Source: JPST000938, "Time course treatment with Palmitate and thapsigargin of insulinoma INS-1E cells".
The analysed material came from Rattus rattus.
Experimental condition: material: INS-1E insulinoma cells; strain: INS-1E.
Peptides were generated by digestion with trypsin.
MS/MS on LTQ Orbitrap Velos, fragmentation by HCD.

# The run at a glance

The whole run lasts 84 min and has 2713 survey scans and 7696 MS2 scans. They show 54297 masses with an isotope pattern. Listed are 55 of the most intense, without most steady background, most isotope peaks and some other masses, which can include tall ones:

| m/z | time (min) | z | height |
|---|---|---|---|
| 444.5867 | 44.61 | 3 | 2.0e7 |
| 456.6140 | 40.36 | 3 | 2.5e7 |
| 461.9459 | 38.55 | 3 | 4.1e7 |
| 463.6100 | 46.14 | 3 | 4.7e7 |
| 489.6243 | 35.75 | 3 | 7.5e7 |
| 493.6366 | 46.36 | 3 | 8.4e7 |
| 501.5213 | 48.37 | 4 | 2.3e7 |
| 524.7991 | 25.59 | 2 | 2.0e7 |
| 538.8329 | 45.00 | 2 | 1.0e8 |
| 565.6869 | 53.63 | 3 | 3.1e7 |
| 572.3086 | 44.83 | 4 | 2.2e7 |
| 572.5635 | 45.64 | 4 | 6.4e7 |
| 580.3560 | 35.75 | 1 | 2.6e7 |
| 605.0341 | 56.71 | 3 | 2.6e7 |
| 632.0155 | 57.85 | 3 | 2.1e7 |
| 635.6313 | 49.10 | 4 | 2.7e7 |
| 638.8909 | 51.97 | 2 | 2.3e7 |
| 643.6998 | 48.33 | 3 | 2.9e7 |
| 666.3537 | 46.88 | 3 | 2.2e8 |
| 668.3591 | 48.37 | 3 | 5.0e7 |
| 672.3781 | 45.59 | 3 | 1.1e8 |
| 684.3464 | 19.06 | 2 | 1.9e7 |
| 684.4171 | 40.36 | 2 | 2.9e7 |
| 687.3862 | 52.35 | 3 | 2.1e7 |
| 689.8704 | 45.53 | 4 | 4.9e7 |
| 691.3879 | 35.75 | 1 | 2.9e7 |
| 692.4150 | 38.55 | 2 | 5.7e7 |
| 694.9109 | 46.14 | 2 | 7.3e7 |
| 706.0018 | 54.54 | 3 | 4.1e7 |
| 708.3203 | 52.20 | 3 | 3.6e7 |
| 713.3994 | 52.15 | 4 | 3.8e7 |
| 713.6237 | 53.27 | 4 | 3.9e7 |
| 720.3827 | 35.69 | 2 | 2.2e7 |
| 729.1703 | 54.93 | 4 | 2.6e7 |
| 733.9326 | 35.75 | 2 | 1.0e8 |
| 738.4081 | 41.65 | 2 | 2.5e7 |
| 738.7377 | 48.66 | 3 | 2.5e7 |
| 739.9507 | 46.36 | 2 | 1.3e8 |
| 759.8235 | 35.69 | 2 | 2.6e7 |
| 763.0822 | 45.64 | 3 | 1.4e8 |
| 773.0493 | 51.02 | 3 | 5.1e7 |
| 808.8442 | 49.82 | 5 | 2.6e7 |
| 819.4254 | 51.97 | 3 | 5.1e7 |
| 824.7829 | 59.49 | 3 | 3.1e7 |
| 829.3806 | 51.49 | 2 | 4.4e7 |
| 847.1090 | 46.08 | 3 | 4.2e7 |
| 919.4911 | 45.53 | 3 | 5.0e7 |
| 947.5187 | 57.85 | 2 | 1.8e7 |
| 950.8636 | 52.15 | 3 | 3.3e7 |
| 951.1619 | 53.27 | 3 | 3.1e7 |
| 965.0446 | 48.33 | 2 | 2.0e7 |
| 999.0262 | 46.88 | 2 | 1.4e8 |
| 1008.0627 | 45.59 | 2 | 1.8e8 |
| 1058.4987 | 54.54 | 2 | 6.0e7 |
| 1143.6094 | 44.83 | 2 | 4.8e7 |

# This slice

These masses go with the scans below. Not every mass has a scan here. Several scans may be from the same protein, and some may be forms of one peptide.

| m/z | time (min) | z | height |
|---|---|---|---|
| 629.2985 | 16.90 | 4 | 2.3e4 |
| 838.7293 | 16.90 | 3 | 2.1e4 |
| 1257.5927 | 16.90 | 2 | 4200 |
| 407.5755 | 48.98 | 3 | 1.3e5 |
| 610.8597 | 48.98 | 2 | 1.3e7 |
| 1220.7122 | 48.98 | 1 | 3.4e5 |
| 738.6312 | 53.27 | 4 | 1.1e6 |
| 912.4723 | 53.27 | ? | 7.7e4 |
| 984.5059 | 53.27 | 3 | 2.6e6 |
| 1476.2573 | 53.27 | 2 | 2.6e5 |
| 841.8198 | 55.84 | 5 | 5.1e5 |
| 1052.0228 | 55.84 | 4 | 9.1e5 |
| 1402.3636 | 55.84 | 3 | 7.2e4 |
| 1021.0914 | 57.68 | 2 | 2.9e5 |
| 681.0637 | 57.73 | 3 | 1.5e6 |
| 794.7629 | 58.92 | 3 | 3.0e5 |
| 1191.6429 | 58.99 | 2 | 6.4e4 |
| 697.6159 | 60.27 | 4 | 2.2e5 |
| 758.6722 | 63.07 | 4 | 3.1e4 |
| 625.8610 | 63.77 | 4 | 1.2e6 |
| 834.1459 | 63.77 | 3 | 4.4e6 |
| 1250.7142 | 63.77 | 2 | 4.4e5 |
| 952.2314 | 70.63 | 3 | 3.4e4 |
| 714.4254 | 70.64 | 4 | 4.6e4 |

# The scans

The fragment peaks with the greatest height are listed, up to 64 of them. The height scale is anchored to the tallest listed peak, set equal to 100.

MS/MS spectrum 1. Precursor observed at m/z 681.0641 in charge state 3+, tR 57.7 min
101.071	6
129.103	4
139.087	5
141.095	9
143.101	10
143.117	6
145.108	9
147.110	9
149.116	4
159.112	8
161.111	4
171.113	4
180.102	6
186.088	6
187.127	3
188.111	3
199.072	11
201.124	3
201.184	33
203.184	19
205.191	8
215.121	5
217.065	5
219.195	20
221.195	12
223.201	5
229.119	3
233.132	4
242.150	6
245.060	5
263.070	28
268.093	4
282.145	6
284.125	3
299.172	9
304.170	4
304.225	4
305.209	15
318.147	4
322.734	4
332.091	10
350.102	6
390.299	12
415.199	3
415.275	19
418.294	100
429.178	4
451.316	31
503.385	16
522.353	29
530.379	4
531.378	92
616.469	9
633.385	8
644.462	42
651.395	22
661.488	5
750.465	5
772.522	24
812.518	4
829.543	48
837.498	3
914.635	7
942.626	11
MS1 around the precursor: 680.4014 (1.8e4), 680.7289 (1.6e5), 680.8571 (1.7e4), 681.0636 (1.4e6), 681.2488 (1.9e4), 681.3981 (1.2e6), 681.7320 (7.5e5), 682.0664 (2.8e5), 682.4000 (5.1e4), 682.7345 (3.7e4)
Fragment matches: {"451.316": "y1", "522.353": "y2", "651.395": "y3", "750.465": "y4", "837.498": "y5", "418.294": "b1", "531.378": "b2", "644.462": "b3", "772.522": "b4", "829.543": "b5", "942.626": "b6", "633.385": "y3-H2O", "812.518": "b5-NH3", "390.299": "a1", "503.385": "a2", "616.469": "a3", "914.635": "a6", "143.117": "int(GL-CO)", "171.113": "int(GL)", "186.088": "int(QG)", "201.124": "int(VE-CO)", "229.119": "int(VE)", "242.150": "int(LQ)", "263.070": "int(M(ox)D)", "299.172": "int(LQG)", "318.147": "int(GLM(ox))", "332.091": "int(M(ox)DS-H2O)", "350.102": "int(M(ox)DS)", "101.071": "immonium Q", "305.209": "whole tag"}
Best hit: (itraq8)-LLLQGLM(ox)DSVEAK(itraq8)
Probability: 99%
Close rivals: nothing close
From: Proteasome adapter and scaffold protein ECM29 (Ecpas, A0A8I6AH81, Rattus norvegicus)

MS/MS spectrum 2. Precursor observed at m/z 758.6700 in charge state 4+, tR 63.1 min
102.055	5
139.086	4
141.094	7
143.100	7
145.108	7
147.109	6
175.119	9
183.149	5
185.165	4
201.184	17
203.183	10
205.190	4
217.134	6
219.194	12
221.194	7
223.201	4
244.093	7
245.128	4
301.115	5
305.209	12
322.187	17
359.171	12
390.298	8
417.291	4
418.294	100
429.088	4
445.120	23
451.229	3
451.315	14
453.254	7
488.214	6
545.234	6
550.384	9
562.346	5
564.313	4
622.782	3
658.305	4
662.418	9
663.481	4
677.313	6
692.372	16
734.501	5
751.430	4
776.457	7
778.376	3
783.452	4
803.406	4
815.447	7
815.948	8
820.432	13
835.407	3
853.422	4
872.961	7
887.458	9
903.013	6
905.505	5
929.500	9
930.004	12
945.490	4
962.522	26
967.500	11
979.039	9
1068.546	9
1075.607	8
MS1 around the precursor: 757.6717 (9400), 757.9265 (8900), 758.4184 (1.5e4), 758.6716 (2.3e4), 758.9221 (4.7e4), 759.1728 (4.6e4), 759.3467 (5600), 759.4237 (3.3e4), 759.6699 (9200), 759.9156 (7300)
Fragment matches: {"175.119": "y1", "322.187": "y2", "451.229": "y3", "564.313": "y4", "692.372": "y6", "820.432": "y7", "967.500": "y8", "1068.546": "y9", "815.447": "y11(2+)", "872.961": "y12(2+)", "929.500": "y13(2+)", "979.039": "y14(2+)", "418.294": "b1", "662.418": "b3", "776.457": "b4", "905.505": "b5", "962.522": "b6", "1075.607": "b7", "803.406": "y7-NH3", "945.490": "b6-NH3", "390.298": "a1", "217.134": "int(PF-CO)", "244.093": "int(NE)", "245.128": "int(PF)", "301.115": "int(NEG)", "359.171": "int(PFN)", "488.214": "int(PFNE)", "545.234": "int(PFNEG)", "562.346": "int(EK(itraq8))", "102.055": "immonium E", "305.209": "whole tag", "815.948": "y11(2+) isotope", "930.004": "y13(2+) isotope"}
Best hit: (itraq8)-LPFNEGIVLDEK(itraq8)TFQGALEFR
Probability: 99%
Close rivals: nothing close
From: ATP-binding cassette sub-family B member 10, mitochondrial (Abcb10, Q5FVL8, Rattus norvegicus)

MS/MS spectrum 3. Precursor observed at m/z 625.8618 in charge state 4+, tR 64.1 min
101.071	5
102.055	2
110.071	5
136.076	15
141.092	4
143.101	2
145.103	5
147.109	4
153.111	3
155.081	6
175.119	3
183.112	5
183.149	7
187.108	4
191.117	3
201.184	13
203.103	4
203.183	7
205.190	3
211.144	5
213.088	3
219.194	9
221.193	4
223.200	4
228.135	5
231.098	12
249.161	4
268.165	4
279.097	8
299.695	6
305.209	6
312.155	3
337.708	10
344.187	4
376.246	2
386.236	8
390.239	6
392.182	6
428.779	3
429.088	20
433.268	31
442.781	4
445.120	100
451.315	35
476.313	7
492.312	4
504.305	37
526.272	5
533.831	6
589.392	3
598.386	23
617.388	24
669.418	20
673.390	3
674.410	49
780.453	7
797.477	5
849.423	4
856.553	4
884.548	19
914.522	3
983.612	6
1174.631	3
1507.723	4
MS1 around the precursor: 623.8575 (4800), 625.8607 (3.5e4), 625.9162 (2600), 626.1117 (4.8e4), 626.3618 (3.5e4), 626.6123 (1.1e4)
Fragment matches: {"451.315": "y1", "598.386": "y2", "299.695": "y2(2+)", "669.418": "y3", "797.477": "y4", "1174.631": "y7", "433.268": "b1", "504.305": "b2", "617.388": "b3", "674.410": "b4", "884.548": "b6", "983.612": "b7", "780.453": "y4-NH3", "476.313": "a2", "589.392": "a3", "856.553": "a6", "155.081": "int(GP)", "183.149": "int(PL-CO)", "203.103": "int(TE-CO)", "211.144": "int(PL)", "213.088": "int(TE-H2O)", "228.135": "int(VQ)", "231.098": "int(TE)", "268.165": "int(LGP)", "279.097": "int(YD)", "392.182": "int(LYD)", "101.071": "immonium Q", "102.055": "immonium E", "136.076": "immonium Y", "305.209": "whole tag"}
Best hit: (itraq8)-QALGPLVTELYDVQAFK(itraq8)
Probability: 99%
Close rivals: nothing close
From: Uridine 5'-monophosphate synthase (Umps, A0ABK0M2N2, Rattus norvegicus)

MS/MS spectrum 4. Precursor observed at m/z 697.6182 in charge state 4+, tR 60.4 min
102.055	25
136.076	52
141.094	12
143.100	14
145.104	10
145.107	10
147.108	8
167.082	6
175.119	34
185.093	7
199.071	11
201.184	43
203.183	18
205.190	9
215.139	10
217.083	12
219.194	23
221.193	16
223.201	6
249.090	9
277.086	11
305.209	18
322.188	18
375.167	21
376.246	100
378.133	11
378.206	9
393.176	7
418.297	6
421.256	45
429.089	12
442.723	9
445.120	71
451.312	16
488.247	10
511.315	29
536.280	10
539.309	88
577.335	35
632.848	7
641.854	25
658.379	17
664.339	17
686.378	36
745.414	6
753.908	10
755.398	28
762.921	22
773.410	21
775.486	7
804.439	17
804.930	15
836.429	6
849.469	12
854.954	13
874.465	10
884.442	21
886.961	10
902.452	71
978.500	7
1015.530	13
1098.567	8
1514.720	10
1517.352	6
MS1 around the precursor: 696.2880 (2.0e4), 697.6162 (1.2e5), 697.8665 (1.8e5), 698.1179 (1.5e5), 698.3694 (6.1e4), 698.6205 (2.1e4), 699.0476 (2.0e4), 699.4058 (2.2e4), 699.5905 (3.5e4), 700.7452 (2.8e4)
Fragment matches: {"175.119": "y1", "322.188": "y2", "421.256": "y3", "536.280": "y4", "664.339": "y5", "577.335": "y7(2+)", "641.854": "y8(2+)", "762.921": "y10(2+)", "836.429": "y11(2+)", "886.961": "y12(2+)", "376.246": "b1", "539.309": "b2", "686.378": "b3", "773.410": "b4", "902.452": "b5", "1015.530": "b6", "632.848": "y8-H2O(2+)", "753.908": "y10-H2O(2+)", "804.439": "y11-CH4SO(2+)", "854.954": "y12-CH4SO(2+)", "755.398": "b4-H2O", "884.442": "b5-H2O", "1098.567": "b7-H2O", "511.315": "a2", "658.379": "a3", "745.414": "a4", "874.465": "a5", "199.071": "int(SE-H2O)", "215.139": "int(LT)", "217.083": "int(SE)", "249.090": "int(TM(ox))", "277.086": "int(M(ox)E)", "378.133": "int(TM(ox)E)", "102.055": "immonium E", "136.076": "immonium Y", "305.209": "whole tag", "804.930": "y11-CH4SO(2+) isotope"}
Best hit: (itraq8)-AYFSELTM(ox)ELEGK(itraq8)QDVFR
Probability: 99%
Close rivals: nothing close
From: Microtubule-actin cross-linking factor 1 (Macf1, D3ZHV2, Rattus norvegicus)

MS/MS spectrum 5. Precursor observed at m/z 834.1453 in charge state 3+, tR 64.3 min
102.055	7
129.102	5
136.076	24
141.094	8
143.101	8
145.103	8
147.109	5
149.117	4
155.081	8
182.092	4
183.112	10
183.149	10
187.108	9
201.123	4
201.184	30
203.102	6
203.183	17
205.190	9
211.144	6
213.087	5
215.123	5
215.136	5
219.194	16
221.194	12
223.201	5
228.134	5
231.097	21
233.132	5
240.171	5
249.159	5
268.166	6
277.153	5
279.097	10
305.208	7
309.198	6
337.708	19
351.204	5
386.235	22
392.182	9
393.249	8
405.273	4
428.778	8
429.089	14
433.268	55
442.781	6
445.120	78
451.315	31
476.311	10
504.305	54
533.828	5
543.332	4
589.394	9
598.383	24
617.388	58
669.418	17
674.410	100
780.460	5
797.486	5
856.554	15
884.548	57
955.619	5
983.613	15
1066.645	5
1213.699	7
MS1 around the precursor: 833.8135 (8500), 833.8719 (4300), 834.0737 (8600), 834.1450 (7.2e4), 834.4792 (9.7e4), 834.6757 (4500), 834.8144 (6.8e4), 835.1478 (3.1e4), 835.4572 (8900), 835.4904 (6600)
Same neutral mass as scan 3, in a different charge state and at about the same time. Recurring here: that scan's b2, b3, b4, b6, b7, y1, y2 and y3.
Fragment matches: {"451.315": "y1", "598.383": "y2", "669.418": "y3", "433.268": "b1", "504.305": "b2", "617.388": "b3", "674.410": "b4", "884.548": "b6", "983.613": "b7", "1213.699": "b9", "1066.645": "b8-H2O", "405.273": "a1", "476.311": "a2", "589.394": "a3", "856.554": "a6", "955.619": "a7", "155.081": "int(GP)", "183.112": "int(VT-H2O)", "183.149": "int(PL-CO)", "201.123": "int(VT)", "203.102": "int(TE-CO)", "211.144": "int(PL)", "213.087": "int(TE-H2O)", "228.134": "int(VQ)", "231.097": "int(TE)", "249.159": "int(LY-CO)", "268.166": "int(LGP)", "277.153": "int(LY)", "279.097": "int(YD)", "392.182": "int(LYD)", "102.055": "immonium E", "136.076": "immonium Y", "305.208": "whole tag"}
Best hit: (itraq8)-QALGPLVTELYDVQAFK(itraq8)
Probability: 99%
Close rivals: nothing close
From: Uridine 5'-monophosphate synthase (Umps, A0ABK0M2N2, Rattus norvegicus)

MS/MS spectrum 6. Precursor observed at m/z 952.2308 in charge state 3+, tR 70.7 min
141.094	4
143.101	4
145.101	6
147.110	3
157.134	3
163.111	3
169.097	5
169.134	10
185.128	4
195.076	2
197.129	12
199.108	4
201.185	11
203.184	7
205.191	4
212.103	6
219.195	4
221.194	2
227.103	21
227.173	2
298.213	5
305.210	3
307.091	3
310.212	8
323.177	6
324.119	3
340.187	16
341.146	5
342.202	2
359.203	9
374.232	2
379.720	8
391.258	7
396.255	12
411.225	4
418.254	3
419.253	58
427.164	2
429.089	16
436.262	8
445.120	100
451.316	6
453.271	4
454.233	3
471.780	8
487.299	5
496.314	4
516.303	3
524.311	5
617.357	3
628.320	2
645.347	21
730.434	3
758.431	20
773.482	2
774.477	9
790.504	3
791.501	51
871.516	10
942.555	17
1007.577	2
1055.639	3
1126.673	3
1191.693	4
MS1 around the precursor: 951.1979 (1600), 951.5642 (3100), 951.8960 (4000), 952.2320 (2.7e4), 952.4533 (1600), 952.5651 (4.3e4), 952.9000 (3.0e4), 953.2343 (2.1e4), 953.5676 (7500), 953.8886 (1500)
Fragment matches: {"451.316": "y1", "791.501": "y4", "396.255": "y4(2+)", "1007.577": "y6", "1191.693": "y8", "419.253": "b1", "516.303": "b2", "645.347": "b3", "758.431": "b4", "871.516": "b5", "942.555": "b6", "1055.639": "b7", "1126.673": "b8", "773.482": "y4-H2O", "774.477": "y4-NH3", "628.320": "b3-NH3", "391.258": "a1", "617.357": "a3", "730.434": "a4", "298.213": "int(ILA)", "310.212": "int(PVL)", "340.187": "int(PEI)", "342.202": "int(LLD)", "453.271": "int(PEIL)", "524.311": "int(PEILA)", "305.210": "whole tag"}
Best hit: (itraq8)-NPEILAIAPVLLDALTDPSRK(itraq8)
Probability: 99%
Close rivals: nothing close
From: Stalled ribosome sensor GCN1 (Gcn1, F1LRI5, Rattus norvegicus)

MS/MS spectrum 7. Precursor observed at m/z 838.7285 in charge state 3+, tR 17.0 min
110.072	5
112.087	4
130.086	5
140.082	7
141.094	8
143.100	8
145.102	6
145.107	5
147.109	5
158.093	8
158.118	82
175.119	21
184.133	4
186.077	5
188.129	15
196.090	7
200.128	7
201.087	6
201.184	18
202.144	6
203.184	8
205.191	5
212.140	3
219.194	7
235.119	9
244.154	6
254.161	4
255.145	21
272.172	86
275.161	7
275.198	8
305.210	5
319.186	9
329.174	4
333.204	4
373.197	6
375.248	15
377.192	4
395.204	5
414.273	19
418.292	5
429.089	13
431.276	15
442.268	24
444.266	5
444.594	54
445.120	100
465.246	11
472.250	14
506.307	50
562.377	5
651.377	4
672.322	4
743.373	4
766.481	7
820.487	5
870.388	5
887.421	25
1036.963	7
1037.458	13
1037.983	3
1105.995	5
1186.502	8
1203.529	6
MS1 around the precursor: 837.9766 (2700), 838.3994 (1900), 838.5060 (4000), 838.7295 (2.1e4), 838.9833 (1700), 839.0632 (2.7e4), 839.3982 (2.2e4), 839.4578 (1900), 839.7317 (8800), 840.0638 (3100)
Fragment matches: {"175.119": "y1", "272.172": "y2", "472.250": "y4", "672.322": "y6", "743.373": "y7", "887.421": "y9", "1203.529": "y13", "1036.963": "y21(2+)", "442.268": "b1", "158.093": "y1-NH3", "254.161": "y2-H2O", "255.145": "y2-NH3", "870.388": "y9-NH3", "1186.502": "y13-NH3", "414.273": "a1", "110.072": "immonium H", "112.087": "immonium R-NH3", "305.210": "whole tag", "1037.458": "y21(2+) isotope"}
Best hit: (itraq8)-HPSARAEEEGGSDGSAAEAEPR
Probability: 90%
Close rivals: nothing close
From: Eukaryotic translation initiation factor 3 subunit B (Eif3b, Q4G061, Rattus norvegicus)

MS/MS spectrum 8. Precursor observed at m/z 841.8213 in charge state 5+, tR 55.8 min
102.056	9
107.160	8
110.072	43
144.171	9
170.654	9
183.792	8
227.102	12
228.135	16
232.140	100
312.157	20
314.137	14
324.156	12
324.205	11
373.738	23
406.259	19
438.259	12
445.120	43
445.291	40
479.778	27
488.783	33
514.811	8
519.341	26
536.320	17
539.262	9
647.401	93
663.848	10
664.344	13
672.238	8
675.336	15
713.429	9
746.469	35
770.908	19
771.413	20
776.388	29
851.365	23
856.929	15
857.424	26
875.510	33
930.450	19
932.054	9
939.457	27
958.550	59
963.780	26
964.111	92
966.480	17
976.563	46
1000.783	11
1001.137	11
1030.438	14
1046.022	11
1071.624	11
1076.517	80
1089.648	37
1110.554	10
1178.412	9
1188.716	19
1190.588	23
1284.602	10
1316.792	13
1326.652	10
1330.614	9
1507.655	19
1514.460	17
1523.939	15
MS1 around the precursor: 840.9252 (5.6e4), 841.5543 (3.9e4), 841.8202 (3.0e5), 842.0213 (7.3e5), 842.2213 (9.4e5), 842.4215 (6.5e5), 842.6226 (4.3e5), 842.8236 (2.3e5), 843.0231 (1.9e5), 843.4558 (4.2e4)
Fragment matches: {"232.140": "y2", "675.336": "y7", "776.388": "y8", "939.457": "y9", "1076.517": "y10", "1326.652": "y12", "663.848": "y12(2+)", "770.908": "y14(2+)", "856.929": "y16(2+)", "930.450": "y17(2+)", "963.780": "y27(3+)", "406.259": "b1", "519.341": "b2", "647.401": "b3", "746.469": "b4", "875.510": "b5", "976.563": "b6", "1089.648": "b7", "1188.716": "b8", "1316.792": "b9", "958.550": "b6-H2O", "1071.624": "b7-H2O", "227.102": "int(PE)", "228.135": "int(QV)", "314.137": "int(PES)", "324.156": "int(PPE)", "102.056": "immonium E", "110.072": "immonium H", "664.344": "y12(2+) isotope", "771.413": "y14(2+) isotope", "857.424": "y16(2+) isotope"}
Best hit: (itraq8)-TLQVETLVQPPESC(cam)TESAAFGDTLHIHYTGSLADGR
Probability: 99%
Close rivals: nothing close
From: peptidylprolyl isomerase (Fkbp11, A6KCA2, Rattus norvegicus)

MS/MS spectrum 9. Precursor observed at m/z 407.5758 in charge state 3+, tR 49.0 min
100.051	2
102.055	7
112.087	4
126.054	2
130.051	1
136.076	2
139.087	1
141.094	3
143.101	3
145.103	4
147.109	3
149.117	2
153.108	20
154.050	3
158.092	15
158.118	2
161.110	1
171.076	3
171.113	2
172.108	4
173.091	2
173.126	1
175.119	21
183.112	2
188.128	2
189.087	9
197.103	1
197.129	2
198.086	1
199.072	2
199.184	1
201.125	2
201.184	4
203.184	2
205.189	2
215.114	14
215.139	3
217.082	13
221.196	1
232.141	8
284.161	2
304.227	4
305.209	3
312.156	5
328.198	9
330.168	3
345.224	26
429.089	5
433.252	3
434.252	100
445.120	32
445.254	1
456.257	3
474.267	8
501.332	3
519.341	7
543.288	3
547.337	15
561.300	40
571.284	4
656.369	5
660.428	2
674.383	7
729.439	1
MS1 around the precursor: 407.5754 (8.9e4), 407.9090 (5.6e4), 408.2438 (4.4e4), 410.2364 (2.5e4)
Fragment matches: {"175.119": "y1", "232.141": "y2", "345.224": "y3", "474.267": "y4", "561.300": "y5", "674.383": "y6", "434.252": "b1", "547.337": "b2", "660.428": "b3", "158.092": "y1-NH3", "215.114": "y2-NH3", "328.198": "y3-NH3", "456.257": "y4-H2O", "543.288": "y5-H2O", "656.369": "y6-H2O", "729.439": "b4-H2O", "519.341": "a2", "171.113": "int(LG)", "173.126": "int(LS-CO)", "183.112": "int(LS-H2O)", "189.087": "int(SE-CO)", "199.072": "int(SE-H2O)", "201.125": "int(LS)", "217.082": "int(SE)", "312.156": "int(LSE-H2O)", "330.168": "int(LSE)", "102.055": "immonium E", "112.087": "immonium R-NH3", "305.209": "whole tag"}
Best hit: (itraq8)-EILSELGR
Probability: 99%
Close rivals: nothing close
From: Stalled ribosome sensor GCN1 (Gcn1, F1LRI5, Rattus norvegicus)

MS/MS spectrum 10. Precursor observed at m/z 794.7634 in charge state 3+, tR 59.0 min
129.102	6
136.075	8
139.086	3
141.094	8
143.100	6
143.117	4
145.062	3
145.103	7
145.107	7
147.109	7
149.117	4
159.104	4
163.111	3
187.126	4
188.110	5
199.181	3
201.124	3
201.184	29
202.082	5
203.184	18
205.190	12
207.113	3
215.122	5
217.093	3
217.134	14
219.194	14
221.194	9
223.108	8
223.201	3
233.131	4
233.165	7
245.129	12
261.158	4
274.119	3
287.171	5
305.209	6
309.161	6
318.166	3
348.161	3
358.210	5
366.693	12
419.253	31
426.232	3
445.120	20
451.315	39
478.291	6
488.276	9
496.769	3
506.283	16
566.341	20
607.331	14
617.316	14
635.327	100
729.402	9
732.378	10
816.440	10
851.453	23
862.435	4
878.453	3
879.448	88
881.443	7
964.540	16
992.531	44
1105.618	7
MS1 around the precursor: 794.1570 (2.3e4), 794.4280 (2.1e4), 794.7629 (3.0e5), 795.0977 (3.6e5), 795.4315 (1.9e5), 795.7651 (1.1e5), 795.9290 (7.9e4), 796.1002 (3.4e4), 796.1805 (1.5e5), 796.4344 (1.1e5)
Fragment matches: {"451.315": "y1", "566.341": "y2", "729.402": "y3", "816.440": "y4", "419.253": "b1", "506.283": "b2", "635.327": "b3", "732.378": "b4", "879.448": "b5", "992.531": "b6", "1105.618": "b7", "488.276": "b2-H2O", "617.316": "b3-H2O", "478.291": "a2", "607.331": "a3", "851.453": "a5", "964.540": "a6", "145.062": "int(SG)", "201.124": "int(LS)", "202.082": "int(SGG)", "217.134": "int(PF-CO)", "233.165": "int(FI-CO)", "245.129": "int(PF)", "261.158": "int(FI)", "358.210": "int(PFI)", "136.075": "immonium Y", "305.209": "whole tag"}
Best hit: (itraq8)-NSEPFIIFSGGLSYDK(itraq8)
Probability: 99%
Close rivals: nothing close
From: Syntaxin binding protein 5L (Stxbp5l, D3ZU84, Rattus norvegicus)

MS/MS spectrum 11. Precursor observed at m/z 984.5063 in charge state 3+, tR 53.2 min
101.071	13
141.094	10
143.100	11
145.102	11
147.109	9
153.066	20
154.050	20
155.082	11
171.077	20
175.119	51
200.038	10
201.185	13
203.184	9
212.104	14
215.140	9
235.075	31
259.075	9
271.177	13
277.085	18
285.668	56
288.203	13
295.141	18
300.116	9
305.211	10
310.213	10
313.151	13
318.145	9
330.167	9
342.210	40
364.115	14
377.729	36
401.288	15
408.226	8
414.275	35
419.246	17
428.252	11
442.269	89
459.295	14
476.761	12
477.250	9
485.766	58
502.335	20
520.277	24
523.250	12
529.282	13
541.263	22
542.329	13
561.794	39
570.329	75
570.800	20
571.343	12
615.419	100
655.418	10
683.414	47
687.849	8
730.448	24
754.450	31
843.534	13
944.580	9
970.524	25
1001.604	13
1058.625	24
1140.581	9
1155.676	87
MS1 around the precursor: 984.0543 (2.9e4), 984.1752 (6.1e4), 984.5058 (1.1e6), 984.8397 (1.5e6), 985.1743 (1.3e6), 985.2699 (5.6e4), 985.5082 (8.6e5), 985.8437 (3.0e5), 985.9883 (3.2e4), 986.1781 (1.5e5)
Fragment matches: {"175.119": "y1", "288.203": "y2", "401.288": "y3", "502.335": "y4", "615.419": "y5", "730.448": "y6", "843.534": "y7", "944.580": "y8", "1001.604": "y9", "1058.625": "y10", "1155.676": "y11", "442.269": "b1", "570.329": "b2", "285.668": "b2(2+)", "683.414": "b3", "342.210": "b3(2+)", "754.450": "b4", "377.729": "b4(2+)", "428.252": "b5(2+)", "970.524": "b6", "485.766": "b6(2+)", "529.282": "b7(2+)", "271.177": "y2-NH3", "419.246": "b5-H2O(2+)", "476.761": "b6-H2O(2+)", "477.250": "b6-NH3(2+)", "520.277": "b7-H2O(2+)", "1140.581": "b8-H2O", "570.800": "b8-H2O(2+)", "687.849": "b10-H2O(2+)", "414.275": "a1", "542.329": "a2", "655.418": "a3", "155.082": "int(PG)", "212.104": "int(PGG)", "215.140": "int(TL)", "235.075": "int(SM(ox))", "259.075": "int(M(ox)E-H2O)", "277.085": "int(M(ox)E)", "313.151": "int(PGGT)", "330.167": "int(TLD)", "364.115": "int(SM(ox)E)", "541.263": "int(PGGTLD)", "101.071": "immonium Q", "305.211": "whole tag"}
Best hit: (itraq8)-HQLATDSTFSM(ox)EQPGGTLDLTLIR
Probability: 98%
Close rivals: nothing close
From: Transcription intermediary factor 1-beta (Trim28, O08629, Rattus norvegicus)

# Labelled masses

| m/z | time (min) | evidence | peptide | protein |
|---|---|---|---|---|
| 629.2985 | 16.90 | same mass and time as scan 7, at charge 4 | (itraq8)-HPSARAEEEGGSDGSAAEAEPR | Eif3b |
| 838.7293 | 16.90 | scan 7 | (itraq8)-HPSARAEEEGGSDGSAAEAEPR | Eif3b |
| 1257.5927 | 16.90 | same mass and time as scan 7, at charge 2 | (itraq8)-HPSARAEEEGGSDGSAAEAEPR | Eif3b |
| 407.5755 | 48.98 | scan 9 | (itraq8)-EILSELGR | Gcn1 |
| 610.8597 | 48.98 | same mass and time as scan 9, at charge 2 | (itraq8)-EILSELGR | Gcn1 |
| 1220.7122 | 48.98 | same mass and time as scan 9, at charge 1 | (itraq8)-EILSELGR | Gcn1 |
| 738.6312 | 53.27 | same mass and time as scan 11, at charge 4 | (itraq8)-HQLATDSTFSM(ox)EQPGGTLDLTLIR | Trim28 |
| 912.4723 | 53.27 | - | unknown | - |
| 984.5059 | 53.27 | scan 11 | (itraq8)-HQLATDSTFSM(ox)EQPGGTLDLTLIR | Trim28 |
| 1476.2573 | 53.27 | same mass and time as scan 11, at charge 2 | (itraq8)-HQLATDSTFSM(ox)EQPGGTLDLTLIR | Trim28 |
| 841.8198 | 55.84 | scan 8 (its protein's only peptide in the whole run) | (itraq8)-TLQVETLVQPPESC(cam)TESAAFGDTLHIHYTGSLADGR | Fkbp11 (rests on one peptide) |
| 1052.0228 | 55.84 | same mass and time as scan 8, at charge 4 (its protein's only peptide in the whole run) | (itraq8)-TLQVETLVQPPESC(cam)TESAAFGDTLHIHYTGSLADGR | Fkbp11 (rests on one peptide) |
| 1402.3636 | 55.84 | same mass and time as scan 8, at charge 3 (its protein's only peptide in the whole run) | (itraq8)-TLQVETLVQPPESC(cam)TESAAFGDTLHIHYTGSLADGR | Fkbp11 (rests on one peptide) |
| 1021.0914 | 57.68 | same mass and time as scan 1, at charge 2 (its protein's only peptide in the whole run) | (itraq8)-LLLQGLM(ox)DSVEAK(itraq8) | Ecpas (rests on one peptide) |
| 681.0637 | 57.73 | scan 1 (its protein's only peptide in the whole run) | (itraq8)-LLLQGLM(ox)DSVEAK(itraq8) | Ecpas (rests on one peptide) |
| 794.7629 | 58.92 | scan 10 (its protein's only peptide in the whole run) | (itraq8)-NSEPFIIFSGGLSYDK(itraq8) | Stxbp5l (rests on one peptide) |
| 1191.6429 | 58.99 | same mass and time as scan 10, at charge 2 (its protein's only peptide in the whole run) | (itraq8)-NSEPFIIFSGGLSYDK(itraq8) | Stxbp5l (rests on one peptide) |
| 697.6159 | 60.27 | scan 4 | (itraq8)-AYFSELTM(ox)ELEGK(itraq8)QDVFR | Macf1 |
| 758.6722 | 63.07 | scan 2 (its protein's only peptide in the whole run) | (itraq8)-LPFNEGIVLDEK(itraq8)TFQGALEFR | Abcb10 (rests on one peptide) |
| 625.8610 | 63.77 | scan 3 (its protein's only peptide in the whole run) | (itraq8)-QALGPLVTELYDVQAFK(itraq8) | Umps (rests on one peptide) |
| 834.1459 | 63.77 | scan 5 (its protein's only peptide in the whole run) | (itraq8)-QALGPLVTELYDVQAFK(itraq8) | Umps (rests on one peptide) |
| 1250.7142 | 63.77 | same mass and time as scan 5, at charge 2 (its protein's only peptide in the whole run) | (itraq8)-QALGPLVTELYDVQAFK(itraq8) | Umps (rests on one peptide) |
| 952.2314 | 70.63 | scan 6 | (itraq8)-NPEILAIAPVLLDALTDPSRK(itraq8) | Gcn1 |
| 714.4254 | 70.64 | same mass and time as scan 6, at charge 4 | (itraq8)-NPEILAIAPVLLDALTDPSRK(itraq8) | Gcn1 |

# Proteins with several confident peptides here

- Scans 6 and 9: 2 peptides of Stalled ribosome sensor GCN1 (Gcn1, F1LRI5, Rattus norvegicus). These scans cover residues 28-35 and 1571-1591 of its 2671 residues.